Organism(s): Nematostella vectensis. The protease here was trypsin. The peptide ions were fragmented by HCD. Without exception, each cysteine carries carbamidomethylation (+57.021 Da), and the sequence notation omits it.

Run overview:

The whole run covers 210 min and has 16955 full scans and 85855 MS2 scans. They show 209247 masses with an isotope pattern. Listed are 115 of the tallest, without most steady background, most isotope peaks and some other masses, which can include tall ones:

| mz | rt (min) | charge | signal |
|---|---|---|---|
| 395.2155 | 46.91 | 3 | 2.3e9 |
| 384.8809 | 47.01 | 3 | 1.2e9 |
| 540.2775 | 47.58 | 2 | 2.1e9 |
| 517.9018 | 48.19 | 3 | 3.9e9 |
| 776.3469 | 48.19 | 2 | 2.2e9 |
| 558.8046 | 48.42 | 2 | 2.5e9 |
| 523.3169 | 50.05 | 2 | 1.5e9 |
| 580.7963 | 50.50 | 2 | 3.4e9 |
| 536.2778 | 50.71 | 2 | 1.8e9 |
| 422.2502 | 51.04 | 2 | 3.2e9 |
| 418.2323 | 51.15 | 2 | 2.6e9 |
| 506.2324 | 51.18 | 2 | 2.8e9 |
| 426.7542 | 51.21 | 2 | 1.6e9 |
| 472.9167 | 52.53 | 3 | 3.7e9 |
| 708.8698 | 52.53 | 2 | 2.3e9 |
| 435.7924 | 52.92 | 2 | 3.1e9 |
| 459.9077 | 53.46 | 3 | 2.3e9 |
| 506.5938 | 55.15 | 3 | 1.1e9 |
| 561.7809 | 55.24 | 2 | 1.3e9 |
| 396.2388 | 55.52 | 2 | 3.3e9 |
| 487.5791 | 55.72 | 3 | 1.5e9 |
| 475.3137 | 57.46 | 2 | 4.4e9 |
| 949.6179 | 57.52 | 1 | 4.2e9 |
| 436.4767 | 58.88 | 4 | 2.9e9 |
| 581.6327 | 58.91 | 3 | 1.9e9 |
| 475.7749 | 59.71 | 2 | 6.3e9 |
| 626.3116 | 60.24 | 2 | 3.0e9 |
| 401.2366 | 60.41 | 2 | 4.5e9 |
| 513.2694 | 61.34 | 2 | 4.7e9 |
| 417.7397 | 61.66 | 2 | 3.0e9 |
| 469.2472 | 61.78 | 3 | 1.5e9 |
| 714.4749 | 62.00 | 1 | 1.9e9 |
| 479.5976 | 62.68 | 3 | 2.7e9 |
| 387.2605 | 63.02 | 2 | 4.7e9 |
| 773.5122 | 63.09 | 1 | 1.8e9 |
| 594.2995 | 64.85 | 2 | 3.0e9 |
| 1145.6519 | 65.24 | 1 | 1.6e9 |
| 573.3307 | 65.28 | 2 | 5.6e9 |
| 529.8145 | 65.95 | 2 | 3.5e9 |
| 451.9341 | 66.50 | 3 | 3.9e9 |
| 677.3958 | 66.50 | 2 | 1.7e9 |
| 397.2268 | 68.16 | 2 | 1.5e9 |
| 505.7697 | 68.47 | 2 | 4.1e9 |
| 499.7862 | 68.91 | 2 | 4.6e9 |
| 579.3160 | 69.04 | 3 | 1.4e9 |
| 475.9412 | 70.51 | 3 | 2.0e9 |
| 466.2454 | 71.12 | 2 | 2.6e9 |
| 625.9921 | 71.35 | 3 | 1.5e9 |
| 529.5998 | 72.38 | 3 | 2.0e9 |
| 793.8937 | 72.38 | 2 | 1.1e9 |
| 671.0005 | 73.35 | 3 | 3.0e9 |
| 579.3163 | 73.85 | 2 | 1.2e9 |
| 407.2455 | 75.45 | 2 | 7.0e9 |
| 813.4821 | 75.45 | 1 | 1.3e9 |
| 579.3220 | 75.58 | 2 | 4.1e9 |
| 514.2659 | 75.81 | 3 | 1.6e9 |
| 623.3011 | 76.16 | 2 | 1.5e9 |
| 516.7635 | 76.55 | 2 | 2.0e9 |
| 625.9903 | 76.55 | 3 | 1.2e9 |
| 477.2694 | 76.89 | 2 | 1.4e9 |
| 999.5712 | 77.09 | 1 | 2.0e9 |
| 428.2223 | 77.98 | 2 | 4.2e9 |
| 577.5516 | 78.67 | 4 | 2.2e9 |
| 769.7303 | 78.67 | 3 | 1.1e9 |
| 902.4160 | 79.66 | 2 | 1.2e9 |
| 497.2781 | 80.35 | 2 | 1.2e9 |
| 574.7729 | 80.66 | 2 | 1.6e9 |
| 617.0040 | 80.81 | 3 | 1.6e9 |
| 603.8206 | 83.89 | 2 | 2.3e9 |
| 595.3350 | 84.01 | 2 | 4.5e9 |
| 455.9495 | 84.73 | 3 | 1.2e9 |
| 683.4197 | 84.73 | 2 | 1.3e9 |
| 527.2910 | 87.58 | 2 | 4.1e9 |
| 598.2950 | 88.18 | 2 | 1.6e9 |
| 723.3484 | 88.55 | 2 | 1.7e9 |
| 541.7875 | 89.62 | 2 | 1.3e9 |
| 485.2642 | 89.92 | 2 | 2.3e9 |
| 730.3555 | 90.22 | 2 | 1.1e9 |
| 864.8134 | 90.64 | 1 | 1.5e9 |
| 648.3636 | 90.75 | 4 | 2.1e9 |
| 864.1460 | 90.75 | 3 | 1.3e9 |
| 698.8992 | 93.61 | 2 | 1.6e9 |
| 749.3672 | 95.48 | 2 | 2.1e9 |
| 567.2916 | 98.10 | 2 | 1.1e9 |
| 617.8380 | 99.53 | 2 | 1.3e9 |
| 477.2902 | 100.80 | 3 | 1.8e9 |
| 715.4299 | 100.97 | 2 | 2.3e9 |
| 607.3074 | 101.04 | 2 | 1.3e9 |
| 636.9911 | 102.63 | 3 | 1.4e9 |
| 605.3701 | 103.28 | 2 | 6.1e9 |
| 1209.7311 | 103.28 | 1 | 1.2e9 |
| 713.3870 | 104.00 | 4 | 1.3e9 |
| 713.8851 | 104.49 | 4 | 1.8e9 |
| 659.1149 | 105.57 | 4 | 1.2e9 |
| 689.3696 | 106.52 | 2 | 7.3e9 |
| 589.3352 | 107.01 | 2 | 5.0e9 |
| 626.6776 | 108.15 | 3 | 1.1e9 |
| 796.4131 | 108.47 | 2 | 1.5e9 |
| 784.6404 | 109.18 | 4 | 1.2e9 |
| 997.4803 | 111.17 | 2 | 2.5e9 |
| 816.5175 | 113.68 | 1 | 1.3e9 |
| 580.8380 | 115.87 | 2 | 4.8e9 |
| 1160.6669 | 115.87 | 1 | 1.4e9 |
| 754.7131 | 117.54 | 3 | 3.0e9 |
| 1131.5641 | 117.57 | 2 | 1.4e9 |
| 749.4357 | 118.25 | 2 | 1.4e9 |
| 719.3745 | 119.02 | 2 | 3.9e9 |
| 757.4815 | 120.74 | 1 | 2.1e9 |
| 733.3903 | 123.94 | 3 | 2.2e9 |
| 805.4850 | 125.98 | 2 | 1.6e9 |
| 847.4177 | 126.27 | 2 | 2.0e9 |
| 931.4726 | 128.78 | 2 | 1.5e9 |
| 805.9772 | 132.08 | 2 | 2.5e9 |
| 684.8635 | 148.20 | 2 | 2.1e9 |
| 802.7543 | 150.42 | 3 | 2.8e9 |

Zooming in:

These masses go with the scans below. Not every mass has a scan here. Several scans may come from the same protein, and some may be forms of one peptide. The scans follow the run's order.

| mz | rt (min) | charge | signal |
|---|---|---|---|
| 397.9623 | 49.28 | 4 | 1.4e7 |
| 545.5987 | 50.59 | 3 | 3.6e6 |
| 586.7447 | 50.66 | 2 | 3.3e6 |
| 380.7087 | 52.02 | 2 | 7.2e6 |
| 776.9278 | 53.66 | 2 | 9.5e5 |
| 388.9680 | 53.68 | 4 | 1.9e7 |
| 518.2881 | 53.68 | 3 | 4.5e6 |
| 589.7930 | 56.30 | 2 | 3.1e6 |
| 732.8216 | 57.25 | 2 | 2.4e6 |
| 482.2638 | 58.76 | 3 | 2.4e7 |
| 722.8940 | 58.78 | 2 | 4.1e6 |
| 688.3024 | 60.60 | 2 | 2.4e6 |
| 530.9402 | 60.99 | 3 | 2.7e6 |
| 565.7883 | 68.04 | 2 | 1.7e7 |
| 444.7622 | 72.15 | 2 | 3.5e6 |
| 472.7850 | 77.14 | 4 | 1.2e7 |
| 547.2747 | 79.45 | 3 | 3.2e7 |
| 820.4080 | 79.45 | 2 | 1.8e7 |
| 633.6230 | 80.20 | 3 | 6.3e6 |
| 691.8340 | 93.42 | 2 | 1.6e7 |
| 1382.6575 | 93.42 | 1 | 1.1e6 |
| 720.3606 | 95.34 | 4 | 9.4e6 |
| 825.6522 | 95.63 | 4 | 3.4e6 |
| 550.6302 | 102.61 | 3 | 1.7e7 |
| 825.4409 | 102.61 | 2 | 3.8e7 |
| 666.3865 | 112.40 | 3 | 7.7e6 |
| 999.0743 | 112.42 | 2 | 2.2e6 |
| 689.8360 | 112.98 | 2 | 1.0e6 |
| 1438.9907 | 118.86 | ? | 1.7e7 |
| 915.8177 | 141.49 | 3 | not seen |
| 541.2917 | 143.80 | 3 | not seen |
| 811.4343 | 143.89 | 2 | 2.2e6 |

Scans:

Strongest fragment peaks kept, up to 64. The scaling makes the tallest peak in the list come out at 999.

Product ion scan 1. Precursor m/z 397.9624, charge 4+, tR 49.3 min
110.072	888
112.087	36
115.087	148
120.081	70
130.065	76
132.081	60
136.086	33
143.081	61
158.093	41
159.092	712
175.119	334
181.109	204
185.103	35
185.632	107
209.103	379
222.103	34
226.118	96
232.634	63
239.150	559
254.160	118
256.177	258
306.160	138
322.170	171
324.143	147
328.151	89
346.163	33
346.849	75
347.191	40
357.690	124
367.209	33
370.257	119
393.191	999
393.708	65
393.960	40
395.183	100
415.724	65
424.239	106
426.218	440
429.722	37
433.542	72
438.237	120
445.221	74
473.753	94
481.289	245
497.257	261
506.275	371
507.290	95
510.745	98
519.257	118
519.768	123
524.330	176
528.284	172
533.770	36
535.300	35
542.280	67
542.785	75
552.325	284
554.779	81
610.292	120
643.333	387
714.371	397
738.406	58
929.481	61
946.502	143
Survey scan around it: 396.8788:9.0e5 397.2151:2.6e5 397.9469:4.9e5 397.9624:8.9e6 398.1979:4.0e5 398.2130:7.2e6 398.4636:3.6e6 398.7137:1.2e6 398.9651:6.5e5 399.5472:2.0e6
Candidates: {"VRPQAWHAHISMR": "99%"}
From: F5/8 type C domain-containing protein (NEMVEDRAFT_v1g239698, A7RP38)
Annotation: 175.119 y_1 +R | 306.160 y_2 +M | 393.191 y_3 +S | 506.275 y_4 +I | 643.333 y_5 +H | 322.170 y_5^2 | 714.371 y_6 +A | 357.690 y_6^2 | 426.218 y_7^2 +H | 519.257 y_8^2 +W | 554.779 y_9^2 +A | 445.221 y_11^3 +PQ | 497.257 y_12^3 +R | 256.177 b_2 +VR | 481.289 b_4 +PQ | 552.325 b_5 +A | 738.406 b_6 +W | 438.237 b_7^2 +H | 946.502 b_8 +A | 473.753 b_8^2 | 542.280 b_9^2 +H | 158.093 y_1-17 | 510.745 y_8-17^2 | 610.292 y_10-17^2 | 239.150 b_2-17 | 120.081 b_2-17^2 | 232.634 b_4-17^2 | 535.300 b_5-17 | 429.722 b_7-17^2 | 929.481 b_8-17 | 533.770 b_9-17^2 | 524.330 a_5 | 393.708 precursor-17^4 | 181.109 int. HA-28 | 209.103 int. HA | 226.118 int. PQ | 254.160 int. RP | 324.143 int. WH | 346.163 int. HAH | 395.183 int. AWH | 110.072 imm. H | 112.087 imm. R-17 | 159.092 imm. W | 393.960 precursor-17^4 M+1 | 542.785 b_9^2 M+1

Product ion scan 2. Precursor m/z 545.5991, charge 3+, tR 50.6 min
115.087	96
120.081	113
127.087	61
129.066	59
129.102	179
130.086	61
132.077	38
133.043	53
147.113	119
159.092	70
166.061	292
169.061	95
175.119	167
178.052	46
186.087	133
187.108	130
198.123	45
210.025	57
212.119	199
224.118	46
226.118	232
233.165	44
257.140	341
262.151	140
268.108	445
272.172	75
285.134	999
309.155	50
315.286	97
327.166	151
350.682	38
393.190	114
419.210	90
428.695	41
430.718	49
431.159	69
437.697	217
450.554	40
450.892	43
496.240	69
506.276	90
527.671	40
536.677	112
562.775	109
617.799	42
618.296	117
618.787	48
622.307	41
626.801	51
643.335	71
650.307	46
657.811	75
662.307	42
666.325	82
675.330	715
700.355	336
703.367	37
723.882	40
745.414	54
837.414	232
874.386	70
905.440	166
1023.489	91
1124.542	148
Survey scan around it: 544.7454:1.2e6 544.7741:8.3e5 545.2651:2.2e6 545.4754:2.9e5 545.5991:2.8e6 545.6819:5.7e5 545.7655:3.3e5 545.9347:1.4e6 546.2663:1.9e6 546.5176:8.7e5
Candidates: {"FHPQTWHGHISMR with an M+1 precursor": "99%"}
From: F5/8 type C domain-containing protein (NEMVEDRAFT_v1g239698, A7RP38)
Annotation: 175.119 y_1 +R | 393.190 y_3 +SM | 506.276 y_4 +I | 643.335 y_5 +H | 700.355 y_6 +G | 350.682 y_6^2 | 837.414 y_7 +H | 419.210 y_7^2 | 1023.489 y_8 +W | 1124.542 y_9 +T | 562.775 y_9^2 | 626.801 y_10^2 +Q | 675.330 y_11^2 +P | 450.554 y_11^3 | 496.240 y_12^3 +H | 285.134 b_2 +FH | 617.799 y_10-18^2 | 618.296 y_10-17^2 | 666.325 y_11-18^2 | 257.140 a_2 | 198.123 int. PQ-28 | 226.118 int. PQ | 309.155 int. PQT-18 | 327.166 int. PQT | 650.307 int. PQTWH | 120.081 imm. F | 159.092 imm. W | 450.892 y_11^3 M+1

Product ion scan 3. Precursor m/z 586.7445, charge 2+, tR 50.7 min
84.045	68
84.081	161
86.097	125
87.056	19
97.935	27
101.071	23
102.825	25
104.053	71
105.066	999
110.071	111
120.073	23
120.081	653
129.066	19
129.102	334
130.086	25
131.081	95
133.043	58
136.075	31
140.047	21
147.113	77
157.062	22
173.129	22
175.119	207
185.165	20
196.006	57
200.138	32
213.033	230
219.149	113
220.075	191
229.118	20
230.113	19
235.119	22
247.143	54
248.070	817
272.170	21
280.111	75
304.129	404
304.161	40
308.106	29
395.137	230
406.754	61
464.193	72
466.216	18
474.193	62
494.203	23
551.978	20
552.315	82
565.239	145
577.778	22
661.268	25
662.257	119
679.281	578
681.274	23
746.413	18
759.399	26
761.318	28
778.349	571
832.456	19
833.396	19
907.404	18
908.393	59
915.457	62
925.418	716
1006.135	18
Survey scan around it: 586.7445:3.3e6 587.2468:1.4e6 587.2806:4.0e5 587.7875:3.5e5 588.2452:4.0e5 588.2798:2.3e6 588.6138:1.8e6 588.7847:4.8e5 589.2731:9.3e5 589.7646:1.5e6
Candidates: {"SCFVNTCER": "99%"}
From: G domain-containing protein (NEMVEDRAFT_v1g218210, A7SVQ4)
Annotation: 175.119 y_1 +R | 304.161 y_2 +E | 464.193 y_3 +C | 565.239 y_4 +T | 679.281 y_5 +N | 778.349 y_6 +V | 925.418 y_7 +F | 248.070 b_2 +SC | 395.137 b_3 +F | 494.203 b_4 +V | 661.268 y_5-18 | 662.257 y_5-17 | 761.318 y_6-17 | 907.404 y_7-18 | 908.393 y_7-17 | 220.075 a_2 | 219.149 int. FV-28 | 247.143 int. FV | 280.111 int. CF-28 | 308.106 int. CF | 84.045 imm. E-18 | 87.056 imm. N | 120.081 imm. F | 133.043 imm. C(cam)

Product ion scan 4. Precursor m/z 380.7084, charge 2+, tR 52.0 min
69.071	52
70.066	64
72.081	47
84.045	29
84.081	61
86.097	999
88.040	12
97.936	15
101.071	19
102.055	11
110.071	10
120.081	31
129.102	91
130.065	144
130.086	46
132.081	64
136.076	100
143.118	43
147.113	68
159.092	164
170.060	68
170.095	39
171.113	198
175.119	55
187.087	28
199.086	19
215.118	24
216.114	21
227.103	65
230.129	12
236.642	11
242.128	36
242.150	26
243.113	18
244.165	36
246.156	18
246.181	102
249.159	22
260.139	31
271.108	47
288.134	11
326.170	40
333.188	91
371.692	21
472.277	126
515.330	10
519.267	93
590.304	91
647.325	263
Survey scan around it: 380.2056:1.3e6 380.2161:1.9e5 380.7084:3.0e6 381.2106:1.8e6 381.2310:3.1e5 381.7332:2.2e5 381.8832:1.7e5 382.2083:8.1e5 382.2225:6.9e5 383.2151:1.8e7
Candidates: {"IGAWSAR": "99%"}
From: F5/8 type C domain-containing protein (NEMVEDRAFT_v1g239698, A7RP38)
Annotation: 175.119 y_1 +R | 246.156 y_2 +A | 333.188 y_3 +S | 519.267 y_4 +W | 260.139 y_4^2 | 590.304 y_5 +A | 647.325 y_6 +G | 171.113 b_2 +IG | 242.150 b_3 +A | 143.118 a_2 | 86.097 imm. L/I | 159.092 imm. W

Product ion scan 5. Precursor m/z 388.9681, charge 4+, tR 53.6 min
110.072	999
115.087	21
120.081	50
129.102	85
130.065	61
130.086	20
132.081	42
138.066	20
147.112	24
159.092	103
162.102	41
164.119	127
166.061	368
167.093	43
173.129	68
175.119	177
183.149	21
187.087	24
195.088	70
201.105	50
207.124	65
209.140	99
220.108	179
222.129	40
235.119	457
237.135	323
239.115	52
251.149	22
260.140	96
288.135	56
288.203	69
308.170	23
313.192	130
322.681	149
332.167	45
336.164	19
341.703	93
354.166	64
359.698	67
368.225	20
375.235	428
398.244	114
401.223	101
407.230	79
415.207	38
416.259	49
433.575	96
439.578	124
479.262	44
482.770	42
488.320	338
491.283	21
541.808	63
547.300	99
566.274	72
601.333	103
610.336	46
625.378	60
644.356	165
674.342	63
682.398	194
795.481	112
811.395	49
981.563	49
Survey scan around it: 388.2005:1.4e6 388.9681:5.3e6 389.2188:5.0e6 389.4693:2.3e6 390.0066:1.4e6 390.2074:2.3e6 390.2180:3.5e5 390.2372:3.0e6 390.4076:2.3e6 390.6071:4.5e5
Candidates: {"IHPVSWHAHISLR": "99%"}
From: a variant or close relative of F5/8 type C domain-containing protein (NEMVEDRAFT_v1g239698, A7RP38)
Annotation: 175.119 y_1 +R | 288.203 y_2 +L | 375.235 y_3 +S | 488.320 y_4 +I | 625.378 y_5 +H | 313.192 y_5^2 | 251.149 b_2 +IH | 110.072 imm. H | 159.092 imm. W

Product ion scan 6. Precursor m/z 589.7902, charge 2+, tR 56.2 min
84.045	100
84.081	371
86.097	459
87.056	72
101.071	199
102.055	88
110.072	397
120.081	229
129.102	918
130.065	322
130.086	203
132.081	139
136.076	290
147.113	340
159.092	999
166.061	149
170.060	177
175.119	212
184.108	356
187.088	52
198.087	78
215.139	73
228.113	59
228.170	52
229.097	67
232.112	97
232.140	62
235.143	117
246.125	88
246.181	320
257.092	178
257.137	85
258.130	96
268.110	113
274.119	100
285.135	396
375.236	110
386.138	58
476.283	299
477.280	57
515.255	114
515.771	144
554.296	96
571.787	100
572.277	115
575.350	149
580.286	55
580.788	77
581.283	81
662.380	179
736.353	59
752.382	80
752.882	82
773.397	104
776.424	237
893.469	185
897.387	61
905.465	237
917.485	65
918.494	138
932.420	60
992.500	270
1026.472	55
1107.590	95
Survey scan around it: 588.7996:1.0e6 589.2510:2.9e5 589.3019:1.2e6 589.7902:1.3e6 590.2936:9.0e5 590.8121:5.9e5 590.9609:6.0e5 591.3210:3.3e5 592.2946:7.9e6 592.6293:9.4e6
Candidates: {"WSENSVTTVR": "90%"}
From: G domain-containing protein (NEMVEDRAFT_v1g218210, A7SVQ4)
Annotation: 175.119 y_1 +R | 375.236 y_3 +TV | 476.283 y_4 +T | 575.350 y_5 +V | 662.380 y_6 +S | 776.424 y_7 +N | 905.465 y_8 +E | 992.500 y_9 +S | 274.119 b_2 +WS | 246.125 a_2 | 580.788 precursor-18^2 | 581.283 precursor-17^2 | 84.045 imm. E-18 | 87.056 imm. N | 102.055 imm. E | 159.092 imm. W

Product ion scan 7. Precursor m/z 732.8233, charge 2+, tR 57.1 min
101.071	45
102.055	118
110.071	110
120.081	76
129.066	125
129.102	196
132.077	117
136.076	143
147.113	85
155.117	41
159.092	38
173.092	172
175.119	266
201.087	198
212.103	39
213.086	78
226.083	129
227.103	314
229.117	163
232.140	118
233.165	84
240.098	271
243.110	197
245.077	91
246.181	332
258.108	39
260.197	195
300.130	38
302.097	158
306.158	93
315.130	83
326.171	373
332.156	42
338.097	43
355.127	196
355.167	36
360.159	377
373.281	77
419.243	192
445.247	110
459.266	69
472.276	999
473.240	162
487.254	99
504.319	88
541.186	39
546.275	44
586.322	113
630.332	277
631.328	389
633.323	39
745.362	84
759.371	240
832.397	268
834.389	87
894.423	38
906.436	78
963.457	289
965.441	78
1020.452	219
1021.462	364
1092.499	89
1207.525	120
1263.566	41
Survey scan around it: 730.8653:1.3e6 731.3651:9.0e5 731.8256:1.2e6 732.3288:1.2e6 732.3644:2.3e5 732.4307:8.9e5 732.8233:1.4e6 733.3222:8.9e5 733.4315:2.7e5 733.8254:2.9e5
Candidates: {"EQDEGFEGNNLGR": "99%"}
From: G domain-containing protein (NEMVEDRAFT_v1g218210, A7SVQ4)
Annotation: 175.119 y_1 +R | 232.140 y_2 +G | 459.266 y_4 +NL | 630.332 y_6 +GN | 759.371 y_7 +E | 906.436 y_8 +F | 963.457 y_9 +G | 1092.499 y_10 +E | 1207.525 y_11 +D | 258.108 b_2 +EQ | 240.098 b_2-18 | 355.127 b_3-18 | 541.186 b_5-18 | 102.055 a_1 | 302.097 int. DEG | 101.071 imm. Q | 120.081 imm. F
Further peaks fit a co-eluting peptide: AENQGMSNPDIMR [z=2] - 201.087 b_2 | 306.158 y_2 | 315.130 b_3 | 419.243 y_3 | 745.362 y_6 | 832.397 y_7 | 1020.452 y_9

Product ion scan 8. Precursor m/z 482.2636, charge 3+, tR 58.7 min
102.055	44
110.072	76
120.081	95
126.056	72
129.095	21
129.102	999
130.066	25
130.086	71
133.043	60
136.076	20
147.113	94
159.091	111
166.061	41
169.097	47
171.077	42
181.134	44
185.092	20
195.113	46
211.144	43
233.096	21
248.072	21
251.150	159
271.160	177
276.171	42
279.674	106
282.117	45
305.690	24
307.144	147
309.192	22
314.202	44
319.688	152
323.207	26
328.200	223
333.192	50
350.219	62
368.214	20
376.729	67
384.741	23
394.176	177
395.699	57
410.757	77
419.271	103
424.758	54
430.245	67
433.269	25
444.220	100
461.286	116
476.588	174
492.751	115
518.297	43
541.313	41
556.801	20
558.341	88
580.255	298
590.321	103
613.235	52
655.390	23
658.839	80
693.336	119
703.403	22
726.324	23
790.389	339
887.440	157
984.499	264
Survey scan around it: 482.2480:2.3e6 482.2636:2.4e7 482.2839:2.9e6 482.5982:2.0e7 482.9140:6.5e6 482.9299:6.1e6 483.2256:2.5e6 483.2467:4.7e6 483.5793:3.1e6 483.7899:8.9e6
Candidates: {"KGFKPPPLWSCK": "99%"}
From: F5/8 type C domain-containing protein (NEMVEDRAFT_v1g239698, A7RP38)
Annotation: 147.113 y_1 +K | 307.144 y_2 +C | 394.176 y_3 +S | 580.255 y_4 +W | 693.336 y_5 +L | 790.389 y_6 +P | 395.699 y_6^2 | 887.440 y_7 +P | 444.220 y_7^2 | 984.499 y_8 +P | 492.751 y_8^2 | 556.801 y_9^2 +K | 658.839 y_11^2 +GF | 333.192 b_3 +KGF | 461.286 b_4 +K | 558.341 b_5 +P | 279.674 b_5^2 | 655.390 b_6 +P | 328.200 b_6^2 | 376.729 b_7^2 +P | 433.269 b_8^2 +L | 129.102 y_1-18 | 130.086 y_1-17 | 282.117 y_4-17^2 | 169.097 b_2-17 | 541.313 b_5-17 | 271.160 b_5-17^2 | 319.688 b_6-17^2 | 368.214 b_7-17^2 | 424.758 b_8-17^2 | 476.588 precursor-17^3 | 195.113 int. PP | 211.144 int. PL | 248.072 int. SC | 276.171 int. FK | 323.207 int. KPP | 430.245 int. GFKP | 120.081 imm. F | 133.043 imm. C(cam) | 159.091 imm. W

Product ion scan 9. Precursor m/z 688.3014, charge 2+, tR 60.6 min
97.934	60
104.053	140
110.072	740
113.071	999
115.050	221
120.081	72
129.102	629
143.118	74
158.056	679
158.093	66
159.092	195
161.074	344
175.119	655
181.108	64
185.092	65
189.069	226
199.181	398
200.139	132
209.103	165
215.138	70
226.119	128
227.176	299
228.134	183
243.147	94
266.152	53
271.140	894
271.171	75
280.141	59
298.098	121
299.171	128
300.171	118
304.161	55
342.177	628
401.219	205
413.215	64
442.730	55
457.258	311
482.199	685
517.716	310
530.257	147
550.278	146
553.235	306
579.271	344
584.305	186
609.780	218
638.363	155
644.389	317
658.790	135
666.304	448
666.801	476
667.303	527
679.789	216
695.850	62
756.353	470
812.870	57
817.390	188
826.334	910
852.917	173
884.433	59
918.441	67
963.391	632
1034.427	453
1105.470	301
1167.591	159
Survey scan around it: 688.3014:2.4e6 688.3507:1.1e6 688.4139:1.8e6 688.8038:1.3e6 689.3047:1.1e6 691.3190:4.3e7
Candidates: no reliable match

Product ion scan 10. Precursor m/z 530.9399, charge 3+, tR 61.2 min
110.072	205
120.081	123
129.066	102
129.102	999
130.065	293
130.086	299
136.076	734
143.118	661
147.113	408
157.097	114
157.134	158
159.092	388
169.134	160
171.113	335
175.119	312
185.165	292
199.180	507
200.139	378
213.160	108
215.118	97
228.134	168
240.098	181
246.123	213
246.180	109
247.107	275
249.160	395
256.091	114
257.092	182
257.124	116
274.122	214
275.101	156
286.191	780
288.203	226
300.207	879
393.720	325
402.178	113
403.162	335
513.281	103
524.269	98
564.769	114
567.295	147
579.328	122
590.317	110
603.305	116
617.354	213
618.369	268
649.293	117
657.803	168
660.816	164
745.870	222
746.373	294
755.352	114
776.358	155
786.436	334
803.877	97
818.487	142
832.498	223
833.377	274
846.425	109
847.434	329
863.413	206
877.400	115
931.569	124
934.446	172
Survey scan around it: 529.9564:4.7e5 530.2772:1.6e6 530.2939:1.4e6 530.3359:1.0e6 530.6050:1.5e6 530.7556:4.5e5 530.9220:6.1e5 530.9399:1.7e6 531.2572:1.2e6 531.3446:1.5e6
Candidates: {"VGIDSALAGEAEKKDS with an M+1 precursor": "90%"}
From: Glutaredoxin-related protein 5, mitochondrial (NEMVEDRAFT_v1g131043, A7STF1)
Annotation: 863.413 y_8 | 934.446 y_9 +A | 524.269 y_10^2 +L | 603.305 y_12^2 +SA | 660.816 y_13^2 +D | 745.870 y_15^2 +GI | 157.097 b_2 +VG | 129.102 a_2 | 746.373 y_15^2 M+1

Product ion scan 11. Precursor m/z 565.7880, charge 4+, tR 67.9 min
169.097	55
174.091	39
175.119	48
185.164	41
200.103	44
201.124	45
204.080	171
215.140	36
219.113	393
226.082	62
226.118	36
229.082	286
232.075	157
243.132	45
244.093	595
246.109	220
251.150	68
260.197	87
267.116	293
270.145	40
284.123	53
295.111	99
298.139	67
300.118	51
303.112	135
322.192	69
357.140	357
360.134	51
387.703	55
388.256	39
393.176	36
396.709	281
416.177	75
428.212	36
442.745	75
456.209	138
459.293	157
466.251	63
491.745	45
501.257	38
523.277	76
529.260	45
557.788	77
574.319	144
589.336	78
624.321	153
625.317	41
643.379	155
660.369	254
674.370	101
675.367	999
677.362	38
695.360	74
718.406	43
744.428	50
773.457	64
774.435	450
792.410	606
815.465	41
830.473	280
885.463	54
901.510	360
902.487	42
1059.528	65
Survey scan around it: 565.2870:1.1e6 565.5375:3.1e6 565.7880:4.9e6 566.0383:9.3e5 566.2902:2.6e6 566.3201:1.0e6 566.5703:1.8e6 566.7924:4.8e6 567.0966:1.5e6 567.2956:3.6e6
Candidates: {"YMLETNKIDSSAIPATGPHGR with an M+2 precursor": "90%"}
From: Dihydrolipoamide acetyltransferase component of pyruvate dehydrogenase complex (NEMVEDRAFT_v1g190464, A7SJI4)
Annotation: 175.119 y_1 +R | 466.251 y_4 +PHG | 523.277 y_5 +G | 624.321 y_6 +T | 695.360 y_7 +A | 792.410 y_8 +P | 396.709 y_8^2 | 295.111 b_2 +YM | 387.703 y_8-18^2 | 267.116 a_2

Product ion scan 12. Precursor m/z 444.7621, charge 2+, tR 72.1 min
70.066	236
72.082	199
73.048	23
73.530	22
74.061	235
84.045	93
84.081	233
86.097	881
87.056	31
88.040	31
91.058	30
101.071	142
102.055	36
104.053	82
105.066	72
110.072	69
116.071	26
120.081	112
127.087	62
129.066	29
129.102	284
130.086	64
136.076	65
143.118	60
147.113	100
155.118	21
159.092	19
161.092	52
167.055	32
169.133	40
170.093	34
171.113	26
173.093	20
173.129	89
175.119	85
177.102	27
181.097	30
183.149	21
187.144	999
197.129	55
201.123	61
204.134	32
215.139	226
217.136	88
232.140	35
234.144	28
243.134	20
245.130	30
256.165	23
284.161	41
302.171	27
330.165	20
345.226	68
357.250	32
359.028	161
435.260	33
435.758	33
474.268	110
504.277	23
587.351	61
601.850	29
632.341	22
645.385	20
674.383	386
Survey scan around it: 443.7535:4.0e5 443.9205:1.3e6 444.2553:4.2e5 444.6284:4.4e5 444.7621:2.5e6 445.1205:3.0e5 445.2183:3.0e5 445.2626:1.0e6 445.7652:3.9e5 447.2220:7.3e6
Candidates: {"TLSIELGR": "99%"}
From: C-factor (NEMVEDRAFT_v1g95288, A7RW42)
Annotation: 175.119 y_1 +R | 232.140 y_2 +G | 345.226 y_3 +L | 474.268 y_4 +E | 587.351 y_5 +I | 674.383 y_6 +S | 215.139 b_2 +TL | 302.171 b_3 +S | 197.129 b_2-18 | 284.161 b_3-18 | 74.061 a_1 | 187.144 a_2 | 435.758 precursor-18^2 | 143.118 int. LG-28 | 171.113 int. LG | 173.129 int. LS-28 | 201.123 int. LS | 243.134 int. IE | 330.165 int. SIE | 84.045 imm. E-18 | 86.097 imm. L/I | 102.055 imm. E

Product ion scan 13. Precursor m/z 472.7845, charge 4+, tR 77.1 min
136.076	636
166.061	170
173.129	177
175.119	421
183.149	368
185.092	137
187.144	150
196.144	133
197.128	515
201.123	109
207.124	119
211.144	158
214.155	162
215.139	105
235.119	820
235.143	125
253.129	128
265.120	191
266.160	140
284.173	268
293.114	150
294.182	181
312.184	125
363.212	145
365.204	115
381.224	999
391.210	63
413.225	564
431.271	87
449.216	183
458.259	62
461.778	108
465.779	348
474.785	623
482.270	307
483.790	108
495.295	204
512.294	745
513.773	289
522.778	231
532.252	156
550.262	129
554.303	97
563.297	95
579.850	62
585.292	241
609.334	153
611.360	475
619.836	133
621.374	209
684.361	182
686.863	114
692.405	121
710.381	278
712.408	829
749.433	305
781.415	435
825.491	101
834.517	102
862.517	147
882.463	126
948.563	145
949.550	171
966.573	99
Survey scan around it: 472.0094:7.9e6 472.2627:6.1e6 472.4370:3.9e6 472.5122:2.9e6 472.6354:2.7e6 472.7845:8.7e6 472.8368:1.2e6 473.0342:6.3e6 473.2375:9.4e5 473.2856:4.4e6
Candidates: {"QTLRPIGISPITVVTHR": "90%"}
From: G domain-containing protein (NEMVEDRAFT_v1g218210, A7SVQ4)
Annotation: 175.119 y_1 +R | 413.225 y_3 +TH | 512.294 y_4 +V | 611.360 y_5 +V | 712.408 y_6 +T | 825.491 y_7 +I | 461.778 y_8^2 +P | 966.573 b_9 | 483.790 b_9^2 | 482.270 b_4-17 | 692.405 b_6-17 | 749.433 b_7-17 | 862.517 b_8-17 | 431.271 b_8-18^2 | 948.563 b_9-18 | 949.550 b_9-17 | 474.785 b_9-18^2 | 579.850 b_11-18^2

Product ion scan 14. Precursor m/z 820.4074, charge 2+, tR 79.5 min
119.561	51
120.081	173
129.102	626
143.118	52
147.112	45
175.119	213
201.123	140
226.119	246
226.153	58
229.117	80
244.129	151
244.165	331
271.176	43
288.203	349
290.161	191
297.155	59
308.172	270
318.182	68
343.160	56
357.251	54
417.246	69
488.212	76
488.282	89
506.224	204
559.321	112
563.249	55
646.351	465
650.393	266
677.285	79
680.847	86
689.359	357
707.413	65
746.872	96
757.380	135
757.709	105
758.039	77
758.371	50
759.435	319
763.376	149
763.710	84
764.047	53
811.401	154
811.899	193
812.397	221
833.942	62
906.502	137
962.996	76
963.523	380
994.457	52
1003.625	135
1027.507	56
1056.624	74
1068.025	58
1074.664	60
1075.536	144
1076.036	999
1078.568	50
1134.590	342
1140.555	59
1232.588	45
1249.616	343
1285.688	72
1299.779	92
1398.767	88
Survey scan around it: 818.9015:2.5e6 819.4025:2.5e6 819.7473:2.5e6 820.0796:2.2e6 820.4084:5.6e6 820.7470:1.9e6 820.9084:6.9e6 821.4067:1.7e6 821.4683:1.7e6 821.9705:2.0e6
Candidates: {"FDKDGNGFISAAELR": "99%"}
From: EF-hand domain-containing protein (NEMVEDRAFT_v1g239788, A7RPI8)
Annotation: 175.119 y_1 +R | 288.203 y_2 +L | 417.246 y_3 +E | 488.282 y_4 +A | 559.321 y_5 +A | 646.351 y_6 +S | 759.435 y_7 +I | 906.502 y_8 +F | 963.523 y_9 +G | 1134.590 y_11 +GN | 1249.616 y_12 +D | 689.359 y_13^2 +K | 746.872 y_14^2 +D | 506.224 b_4 | 563.249 b_5 +G | 677.285 b_6 +N | 994.457 b_9 +GFI | 271.176 y_2-17 | 1232.588 y_12-17 | 680.847 y_13-17^2 | 488.212 b_4-18 | 811.401 precursor-18^2 | 811.899 precursor-17^2 | 201.123 int. IS | 244.129 int. DK | 318.182 int. GFI | 120.081 imm. F | 812.397 precursor-17^2 M+1

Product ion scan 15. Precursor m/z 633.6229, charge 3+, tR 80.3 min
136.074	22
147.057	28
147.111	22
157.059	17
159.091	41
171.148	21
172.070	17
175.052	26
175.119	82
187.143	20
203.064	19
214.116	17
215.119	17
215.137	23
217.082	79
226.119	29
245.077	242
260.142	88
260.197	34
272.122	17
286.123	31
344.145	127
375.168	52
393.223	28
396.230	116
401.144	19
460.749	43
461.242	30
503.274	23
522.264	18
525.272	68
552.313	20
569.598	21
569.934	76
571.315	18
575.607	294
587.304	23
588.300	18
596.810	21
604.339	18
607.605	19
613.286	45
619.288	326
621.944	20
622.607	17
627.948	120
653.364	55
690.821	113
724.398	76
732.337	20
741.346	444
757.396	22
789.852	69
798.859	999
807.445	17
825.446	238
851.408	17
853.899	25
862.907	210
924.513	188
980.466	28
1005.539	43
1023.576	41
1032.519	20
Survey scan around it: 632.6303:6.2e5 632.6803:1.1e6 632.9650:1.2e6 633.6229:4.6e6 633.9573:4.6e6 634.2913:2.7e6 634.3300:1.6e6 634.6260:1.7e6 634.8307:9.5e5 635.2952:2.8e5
Candidates: {"[Carbamyl]-MKDTDSEEEIREAFR": "85%"}
From: EF-hand domain-containing protein (NEMVEDRAFT_v1g239788, A7RPI8)
Annotation: 175.119 y_1 +R | 393.223 y_3 +AF | 522.264 y_4 +E | 396.230 y_6^2 +IR | 460.749 y_7^2 +E | 525.272 y_8^2 +E | 690.821 y_11^2 +DSE | 741.346 y_12^2 +T | 798.859 y_13^2 +D | 862.907 y_14^2 +K | 575.607 y_14^3 | 175.052 b_1 +[Carbamyl]-M | 1032.519 y_8-17 | 732.337 y_12-18^2 | 789.852 y_13-18^2 | 853.899 y_14-18^2 | 286.123 b_2-17 | 401.144 b_3-17 | 147.057 a_1 | 627.948 precursor-17^3 | 203.064 int. DS | 217.082 int. DT

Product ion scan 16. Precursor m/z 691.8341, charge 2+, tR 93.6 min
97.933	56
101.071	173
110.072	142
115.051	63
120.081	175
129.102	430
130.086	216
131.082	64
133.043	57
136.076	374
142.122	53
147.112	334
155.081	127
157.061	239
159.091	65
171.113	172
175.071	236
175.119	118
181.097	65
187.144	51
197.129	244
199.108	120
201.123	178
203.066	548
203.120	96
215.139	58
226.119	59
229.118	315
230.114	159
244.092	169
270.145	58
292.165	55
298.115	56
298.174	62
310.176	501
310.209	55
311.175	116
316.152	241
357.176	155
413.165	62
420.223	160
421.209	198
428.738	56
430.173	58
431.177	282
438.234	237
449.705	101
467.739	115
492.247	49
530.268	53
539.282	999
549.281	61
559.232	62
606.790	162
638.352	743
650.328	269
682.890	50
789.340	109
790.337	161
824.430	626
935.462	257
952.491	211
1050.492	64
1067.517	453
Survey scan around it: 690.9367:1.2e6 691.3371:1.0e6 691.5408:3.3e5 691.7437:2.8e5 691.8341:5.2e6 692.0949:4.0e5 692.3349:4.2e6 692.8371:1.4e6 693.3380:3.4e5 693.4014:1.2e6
Candidates: {"SDLDQWVTQYK": "99%"}
From: F5/8 type C domain-containing protein (NEMVEDRAFT_v1g239698, A7RP38)
Annotation: 147.112 y_1 +K | 310.176 y_2 +Y | 438.234 y_3 +Q | 539.282 y_4 +T | 638.352 y_5 +V | 824.430 y_6 +W | 952.491 y_7 +Q | 1067.517 y_8 +D | 203.066 b_2 +SD | 316.152 b_3 +L | 431.177 b_4 +D | 559.232 b_5 +Q | 129.102 y_1-18 | 130.086 y_1-17 | 292.165 y_2-18 | 420.223 y_3-18 | 421.209 y_3-17 | 935.462 y_7-17 | 467.739 y_7-18^2 | 1050.492 y_8-17 | 413.165 b_4-18 | 175.071 a_2 | 201.123 int. VT | 229.118 int. DL | 230.114 int. TQ | 244.092 int. DQ | 357.176 int. LDQ | 430.173 int. DQW | 492.247 int. VTQY | 101.071 imm. Q | 136.076 imm. Y | 159.091 imm. W

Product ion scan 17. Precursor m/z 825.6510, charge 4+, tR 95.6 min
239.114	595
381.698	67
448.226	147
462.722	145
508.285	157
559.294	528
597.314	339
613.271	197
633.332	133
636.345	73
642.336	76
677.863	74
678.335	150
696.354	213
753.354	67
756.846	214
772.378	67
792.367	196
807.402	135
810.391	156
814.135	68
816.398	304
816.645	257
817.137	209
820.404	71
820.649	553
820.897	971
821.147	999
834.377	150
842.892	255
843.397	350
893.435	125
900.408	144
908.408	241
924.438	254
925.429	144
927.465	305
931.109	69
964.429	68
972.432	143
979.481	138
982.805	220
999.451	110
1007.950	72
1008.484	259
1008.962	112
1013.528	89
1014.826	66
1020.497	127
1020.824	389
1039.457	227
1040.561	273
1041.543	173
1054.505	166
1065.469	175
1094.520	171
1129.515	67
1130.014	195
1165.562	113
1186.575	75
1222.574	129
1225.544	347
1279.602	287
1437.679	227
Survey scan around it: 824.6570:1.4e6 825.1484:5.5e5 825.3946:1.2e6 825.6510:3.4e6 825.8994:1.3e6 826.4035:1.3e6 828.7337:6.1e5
Candidates: {"HTLGVQSGFIKDAQMTASSIWDNNHGAANAR with an M+2 precursor": "99%"}
From: F5/8 type C domain-containing protein (NEMVEDRAFT_v1g239698, A7RP38)
Annotation: 559.294 y_6 | 696.354 y_7 +H | 810.391 y_8 +N | 924.438 y_9 +N | 462.722 y_9^2 | 1039.457 y_10 +D | 1225.544 y_11 +W | 613.271 y_11^2 | 756.846 y_14^2 +SSI | 792.367 y_15^2 +A | 842.892 y_16^2 +T | 908.408 y_17^2 +M | 972.432 y_18^2 +Q | 1007.950 y_19^2 +A | 1065.469 y_20^2 +D | 1129.515 y_21^2 +K | 753.354 y_21^3 | 982.805 y_28^3 | 1020.497 y_29^3 +L | 239.114 b_2 +HT | 508.285 b_5 +LGV | 636.345 b_6 +Q | 927.465 b_9 +SGF | 1040.561 b_10 +I | 642.336 b_12^2 +KD | 677.863 b_13^2 +A | 807.402 b_15^2 +QM | 893.435 b_17^2 +TA | 834.377 y_16-17^2 | 999.451 y_19-17^2 | 1279.602 y_24-17^2 | 381.698 b_8-18^2 | 633.332 b_12-18^2 | 820.649 precursor-18^4 | 820.897 precursor-17^4 | 821.147 precursor-17^4 M+1 | 843.397 y_16^2 M+1 | 1020.824 y_29^3 M+1 | 1130.014 y_21^2 M+1

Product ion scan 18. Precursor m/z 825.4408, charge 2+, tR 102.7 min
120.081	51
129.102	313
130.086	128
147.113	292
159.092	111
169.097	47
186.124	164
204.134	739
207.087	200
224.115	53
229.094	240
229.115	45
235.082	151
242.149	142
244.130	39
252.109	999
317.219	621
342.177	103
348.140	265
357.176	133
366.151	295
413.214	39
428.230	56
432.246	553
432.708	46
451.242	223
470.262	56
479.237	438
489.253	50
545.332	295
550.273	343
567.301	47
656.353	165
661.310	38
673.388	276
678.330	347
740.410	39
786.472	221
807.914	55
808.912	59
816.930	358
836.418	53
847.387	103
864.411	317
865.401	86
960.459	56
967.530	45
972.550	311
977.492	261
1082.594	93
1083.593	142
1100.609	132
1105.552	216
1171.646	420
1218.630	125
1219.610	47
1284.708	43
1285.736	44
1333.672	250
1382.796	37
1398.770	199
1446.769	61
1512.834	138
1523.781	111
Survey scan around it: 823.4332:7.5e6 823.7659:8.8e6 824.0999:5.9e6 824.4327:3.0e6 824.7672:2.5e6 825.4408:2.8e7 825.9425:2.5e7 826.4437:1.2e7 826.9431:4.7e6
Candidates: {"HNNIAQWLQIDLGK": "99%"}
From: F5/8 type C domain-containing protein (NEMVEDRAFT_v1g239698, A7RP38)
Annotation: 147.113 y_1 +K | 204.134 y_2 +G | 317.219 y_3 +L | 432.246 y_4 +D | 545.332 y_5 +I | 673.388 y_6 +Q | 786.472 y_7 +L | 972.550 y_8 +W | 1100.609 y_9 +Q | 1171.646 y_10 +A | 1398.770 y_12 +NI | 1512.834 y_13 +N | 252.109 b_2 +HN | 366.151 b_3 +N | 479.237 b_4 +I | 550.273 b_5 +A | 678.330 b_6 +Q | 864.411 b_7 +W | 432.708 b_7^2 | 977.492 b_8 +L | 489.253 b_8^2 | 1105.552 b_9 +Q | 1218.630 b_10 +I | 1333.672 b_11 +D | 129.102 y_1-18 | 130.086 y_1-17 | 186.124 y_2-18 | 656.353 y_6-17 | 1082.594 y_9-18 | 1083.593 y_9-17 | 235.082 b_2-17 | 348.140 b_3-18 | 661.310 b_6-17 | 847.387 b_7-17 | 960.459 b_8-17 | 224.115 a_2 | 451.242 a_4 | 836.418 a_7 | 816.930 precursor-17^2 | 229.094 int. NN | 242.149 int. LQ | 342.177 int. NNI | 357.176 int. QID | 413.214 int. NNIA | 428.230 int. QWL | 470.262 int. LQID | 159.092 imm. W

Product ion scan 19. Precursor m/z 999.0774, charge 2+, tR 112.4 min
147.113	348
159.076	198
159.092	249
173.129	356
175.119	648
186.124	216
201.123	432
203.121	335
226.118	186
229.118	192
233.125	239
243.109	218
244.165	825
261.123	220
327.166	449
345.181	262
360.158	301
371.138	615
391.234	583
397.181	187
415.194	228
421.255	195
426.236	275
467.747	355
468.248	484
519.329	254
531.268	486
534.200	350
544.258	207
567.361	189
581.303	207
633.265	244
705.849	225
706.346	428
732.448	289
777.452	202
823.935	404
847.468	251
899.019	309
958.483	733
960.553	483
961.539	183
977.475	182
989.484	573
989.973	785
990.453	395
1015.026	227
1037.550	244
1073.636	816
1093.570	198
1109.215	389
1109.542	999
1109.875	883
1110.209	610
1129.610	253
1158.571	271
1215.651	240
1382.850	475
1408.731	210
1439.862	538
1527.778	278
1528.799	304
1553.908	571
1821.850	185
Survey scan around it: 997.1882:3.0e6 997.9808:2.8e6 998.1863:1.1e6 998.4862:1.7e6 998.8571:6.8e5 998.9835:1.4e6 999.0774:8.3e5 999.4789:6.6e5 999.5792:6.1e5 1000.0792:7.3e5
Candidates: {"TVSGVNGPLVILDNVKFPK": "99%"}
From: Vacuolar proton pump subunit B (NEMVEDRAFT_v1g99968, A7S0L1)
Annotation: 147.113 y_1 +K | 244.165 y_2 +P | 391.234 y_3 +F | 519.329 y_4 +K | 732.448 y_6 +NV | 847.468 y_7 +D | 960.553 y_8 +L | 1073.636 y_9 +I | 1382.850 y_12 +PLV | 1439.862 y_13 +G | 1553.908 y_14 +N | 777.452 y_14^2 | 899.019 y_17^2 +SGV | 201.123 b_2 +TV | 345.181 b_4 +SG | 327.166 b_4-18 | 426.236 b_5-18 | 173.129 a_2

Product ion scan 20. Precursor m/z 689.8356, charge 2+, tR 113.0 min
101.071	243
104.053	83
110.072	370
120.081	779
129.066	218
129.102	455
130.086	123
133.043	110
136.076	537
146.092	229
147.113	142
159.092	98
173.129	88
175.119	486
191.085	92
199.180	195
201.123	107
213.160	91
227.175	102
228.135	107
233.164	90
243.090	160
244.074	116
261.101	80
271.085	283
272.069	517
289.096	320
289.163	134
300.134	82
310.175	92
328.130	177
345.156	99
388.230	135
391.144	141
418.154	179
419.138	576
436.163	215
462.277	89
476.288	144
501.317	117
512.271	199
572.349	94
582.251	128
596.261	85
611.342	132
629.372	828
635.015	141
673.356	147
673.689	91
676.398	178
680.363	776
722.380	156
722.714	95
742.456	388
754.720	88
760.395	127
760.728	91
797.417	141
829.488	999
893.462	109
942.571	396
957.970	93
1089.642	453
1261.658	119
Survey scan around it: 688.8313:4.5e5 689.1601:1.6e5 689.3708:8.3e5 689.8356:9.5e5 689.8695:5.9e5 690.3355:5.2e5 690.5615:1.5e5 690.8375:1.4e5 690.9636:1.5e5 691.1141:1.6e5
Candidates: {"[Gln->pyro-Glu]-QDLNQWVTTYK": "90%"}
From: F5/8 type C domain-containing protein (NEMVEDRAFT_v1g239698, A7RP38)
Annotation: 147.113 y_1 +K | 310.175 y_2 +Y | 512.271 y_4 +TT | 611.342 y_5 +V | 797.417 y_6 +W | 582.251 b_5 | 129.102 y_1-18 | 130.086 y_1-17 | 101.071 imm. Q | 136.076 imm. Y | 159.092 imm. W
Further peaks fit a co-eluting peptide: QCFLSLGALVNR [z=2] - 175.119 y_1 | 289.096 b_2 | 289.163 y_2 | 388.230 y_3 | 436.163 b_3 | 501.317 y_4 | 572.349 y_5 | 629.372 y_6 | 742.456 y_7 | 829.488 y_8 | 942.571 y_9 | 1089.642 y_10

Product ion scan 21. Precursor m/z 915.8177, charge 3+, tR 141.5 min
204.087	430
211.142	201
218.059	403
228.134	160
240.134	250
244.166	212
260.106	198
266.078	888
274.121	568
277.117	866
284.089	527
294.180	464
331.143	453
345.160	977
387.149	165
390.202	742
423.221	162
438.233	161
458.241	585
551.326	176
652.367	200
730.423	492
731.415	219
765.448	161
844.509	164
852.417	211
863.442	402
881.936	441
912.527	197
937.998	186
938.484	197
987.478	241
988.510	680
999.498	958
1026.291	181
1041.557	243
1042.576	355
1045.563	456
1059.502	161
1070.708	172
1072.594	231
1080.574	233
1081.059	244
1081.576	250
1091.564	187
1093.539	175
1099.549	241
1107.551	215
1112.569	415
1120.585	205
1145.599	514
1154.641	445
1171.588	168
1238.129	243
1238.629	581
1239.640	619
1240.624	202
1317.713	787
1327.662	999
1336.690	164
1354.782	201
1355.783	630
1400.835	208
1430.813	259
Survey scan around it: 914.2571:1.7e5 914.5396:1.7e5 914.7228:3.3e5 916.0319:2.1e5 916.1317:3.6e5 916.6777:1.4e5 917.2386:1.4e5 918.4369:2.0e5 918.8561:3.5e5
Candidates: {"AVVGEEALTSEDLLYLEFLTKFEK with an M+1 precursor": "99%"}
From: Vacuolar proton pump subunit B (NEMVEDRAFT_v1g99968, A7S0L1)
Annotation: 423.221 y_3 +FEK | 551.326 y_4 +K | 652.367 y_5 +T | 765.448 y_6 +L | 912.527 y_7 +F | 1041.557 y_8 +E | 1154.641 y_9 +L | 1317.713 y_10 +Y | 1430.813 y_11 +L | 937.998 y_15^2 | 988.510 y_16^2 +T | 1080.574 y_18^2 +AL | 1238.129 y_21^2 +GEE | 438.233 b_5-18 | 1238.629 y_21^2 M+1

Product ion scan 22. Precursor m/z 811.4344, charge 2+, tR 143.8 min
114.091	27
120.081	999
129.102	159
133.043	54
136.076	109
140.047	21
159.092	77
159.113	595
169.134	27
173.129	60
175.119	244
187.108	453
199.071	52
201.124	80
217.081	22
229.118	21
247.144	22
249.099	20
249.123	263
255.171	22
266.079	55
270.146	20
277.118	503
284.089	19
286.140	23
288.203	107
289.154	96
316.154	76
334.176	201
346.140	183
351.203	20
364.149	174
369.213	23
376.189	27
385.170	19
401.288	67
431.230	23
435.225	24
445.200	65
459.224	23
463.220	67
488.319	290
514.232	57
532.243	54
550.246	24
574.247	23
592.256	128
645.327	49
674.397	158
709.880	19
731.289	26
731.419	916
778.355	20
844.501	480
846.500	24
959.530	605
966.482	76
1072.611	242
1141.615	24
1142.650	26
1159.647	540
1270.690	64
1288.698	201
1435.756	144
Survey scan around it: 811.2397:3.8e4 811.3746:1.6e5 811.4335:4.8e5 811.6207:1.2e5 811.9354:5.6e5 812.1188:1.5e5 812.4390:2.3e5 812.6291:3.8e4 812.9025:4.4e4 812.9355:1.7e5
Candidates: {"SVFESLDIGWSLLR": "99%"}
From: Vacuolar proton pump subunit B (NEMVEDRAFT_v1g99968, A7S0L1)
Annotation: 175.119 y_1 +R | 288.203 y_2 +L | 401.288 y_3 +L | 488.319 y_4 +S | 674.397 y_5 +W | 731.419 y_6 +G | 844.501 y_7 +I | 959.530 y_8 +D | 1072.611 y_9 +L | 1159.647 y_10 +S | 1288.698 y_11 +E | 1435.756 y_12 +F | 187.108 b_2 +SV | 334.176 b_3 +F | 463.220 b_4 +E | 550.246 b_5 +S | 778.355 b_7 +LD | 1270.690 y_11-18 | 532.243 b_5-18 | 645.327 b_6-18 | 159.113 a_2 | 435.225 a_4 | 173.129 int. SL-28 | 199.071 int. ES-18 | 201.124 int. SL | 217.081 int. ES | 229.118 int. LD | 247.144 int. VF | 249.123 int. FE-28 | 277.118 int. FE | 286.140 int. DIG | 346.140 int. FES-18 | 364.149 int. FES | 376.189 int. VFE | 120.081 imm. F | 159.092 imm. W

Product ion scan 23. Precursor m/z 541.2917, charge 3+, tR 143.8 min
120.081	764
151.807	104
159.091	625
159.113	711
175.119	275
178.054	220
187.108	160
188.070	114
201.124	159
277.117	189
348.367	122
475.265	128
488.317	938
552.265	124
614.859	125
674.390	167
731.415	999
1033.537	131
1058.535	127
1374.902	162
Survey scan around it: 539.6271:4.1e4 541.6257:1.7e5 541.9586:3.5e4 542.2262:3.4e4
Same neutral mass as scan 22, in a different charge state and at about the same time. Recurring here: that scan's b_2, y_1, y_4, y_5 and y_6.
Candidates: {"SVFESLDIGWSLLR": "90%"}
From: Vacuolar proton pump subunit B (NEMVEDRAFT_v1g99968, A7S0L1)
Annotation: 175.119 y_1 +R | 488.317 y_4 +SLL | 674.390 y_5 +W | 731.415 y_6 +G | 187.108 b_2 +SV | 159.113 a_2 | 201.124 int. SL | 277.117 int. FE | 120.081 imm. F | 159.091 imm. W

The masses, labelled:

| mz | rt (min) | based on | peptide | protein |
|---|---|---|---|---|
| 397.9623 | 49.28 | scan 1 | VRPQAWHAHISMR | F5/8 type C domain-containing protein (A7RP38) |
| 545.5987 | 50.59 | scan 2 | FHPQTWHGHISMR with an M+1 precursor | F5/8 type C domain-containing protein (A7RP38) |
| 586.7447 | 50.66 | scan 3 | SCFVNTCER | G domain-containing protein (A7SVQ4) |
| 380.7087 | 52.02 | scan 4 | IGAWSAR | F5/8 type C domain-containing protein (A7RP38) |
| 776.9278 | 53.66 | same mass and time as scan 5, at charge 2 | IHPVSWHAHISLR | a variant or close relative of F5/8 type C domain-containing protein (A7RP38) |
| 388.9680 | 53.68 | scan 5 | IHPVSWHAHISLR | a variant or close relative of F5/8 type C domain-containing protein (A7RP38) |
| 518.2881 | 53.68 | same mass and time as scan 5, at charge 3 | IHPVSWHAHISLR | a variant or close relative of F5/8 type C domain-containing protein (A7RP38) |
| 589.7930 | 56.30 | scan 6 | WSENSVTTVR | G domain-containing protein (A7SVQ4) |
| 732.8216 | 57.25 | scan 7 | EQDEGFEGNNLGR | G domain-containing protein (A7SVQ4) |
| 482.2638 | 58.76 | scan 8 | KGFKPPPLWSCK | F5/8 type C domain-containing protein (A7RP38) |
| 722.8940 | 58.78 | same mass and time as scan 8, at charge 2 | KGFKPPPLWSCK | F5/8 type C domain-containing protein (A7RP38) |
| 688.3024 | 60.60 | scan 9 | unknown | - |
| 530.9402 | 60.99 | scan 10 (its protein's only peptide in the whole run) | VGIDSALAGEAEKKDS with an M+1 precursor | Glutaredoxin-related protein 5, mitochondrial (A7STF1) (rests on one peptide) |
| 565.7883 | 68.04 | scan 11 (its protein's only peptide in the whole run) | YMLETNKIDSSAIPATGPHGR with an M+2 precursor | Dihydrolipoamide acetyltransferase component of pyruvate dehydrogenase complex (A7SJI4) (rests on one peptide) |
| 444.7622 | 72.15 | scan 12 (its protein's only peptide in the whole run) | TLSIELGR | C-factor (A7RW42) (rests on one peptide) |
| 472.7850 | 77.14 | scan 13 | QTLRPIGISPITVVTHR | G domain-containing protein (A7SVQ4) |
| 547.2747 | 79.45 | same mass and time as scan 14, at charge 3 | FDKDGNGFISAAELR | EF-hand domain-containing protein (A7RPI8) |
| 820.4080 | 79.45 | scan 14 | FDKDGNGFISAAELR | EF-hand domain-containing protein (A7RPI8) |
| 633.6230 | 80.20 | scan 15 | [Carbamyl]-MKDTDSEEEIREAFR | EF-hand domain-containing protein (A7RPI8) |
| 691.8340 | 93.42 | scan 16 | SDLDQWVTQYK | F5/8 type C domain-containing protein (A7RP38) |
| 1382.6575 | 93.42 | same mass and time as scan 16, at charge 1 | SDLDQWVTQYK | F5/8 type C domain-containing protein (A7RP38) |
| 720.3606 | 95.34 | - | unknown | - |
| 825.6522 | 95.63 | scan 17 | HTLGVQSGFIKDAQMTASSIWDNNHGAANAR with an M+2 precursor | F5/8 type C domain-containing protein (A7RP38) |
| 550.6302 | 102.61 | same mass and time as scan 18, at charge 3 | HNNIAQWLQIDLGK | F5/8 type C domain-containing protein (A7RP38) |
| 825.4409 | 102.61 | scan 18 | HNNIAQWLQIDLGK | F5/8 type C domain-containing protein (A7RP38) |
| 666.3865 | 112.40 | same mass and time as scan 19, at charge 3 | TVSGVNGPLVILDNVKFPK | Vacuolar proton pump subunit B (A7S0L1) |
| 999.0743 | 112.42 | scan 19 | TVSGVNGPLVILDNVKFPK | Vacuolar proton pump subunit B (A7S0L1) |
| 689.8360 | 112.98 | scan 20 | [Gln->pyro-Glu]-QDLNQWVTTYK | F5/8 type C domain-containing protein (A7RP38) |
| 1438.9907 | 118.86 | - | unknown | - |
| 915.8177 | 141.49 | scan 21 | AVVGEEALTSEDLLYLEFLTKFEK with an M+1 precursor | Vacuolar proton pump subunit B (A7S0L1) |
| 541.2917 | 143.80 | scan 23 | SVFESLDIGWSLLR | Vacuolar proton pump subunit B (A7S0L1) |
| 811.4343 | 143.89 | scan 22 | SVFESLDIGWSLLR | Vacuolar proton pump subunit B (A7S0L1) |

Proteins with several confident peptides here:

- Scans 1, 2, 4, 5, 8, 16, 17, 18 and 20: 9 peptides of F5/8 type C domain-containing protein (NEMVEDRAFT_v1g239698, A7RP38) or of its close relatives.
- Scans 3, 6, 7 and 13: 4 peptides of G domain-containing protein (NEMVEDRAFT_v1g218210, A7SVQ4). These scans cover residues 144-152, 220-232, 272-288 and 400-409 of its 452 residues.
- Scans 14 and 15: 2 peptides of EF-hand domain-containing protein (NEMVEDRAFT_v1g239788, A7RPI8). These scans cover residues 77-91 and 93-107 of its 149 residues.
- Scans 19, 21, 22 and 23: 3 peptides of Vacuolar proton pump subunit B (NEMVEDRAFT_v1g99968, A7S0L1). These scans cover residues 30-48, 418-441 and 453-466 of its 491 residues.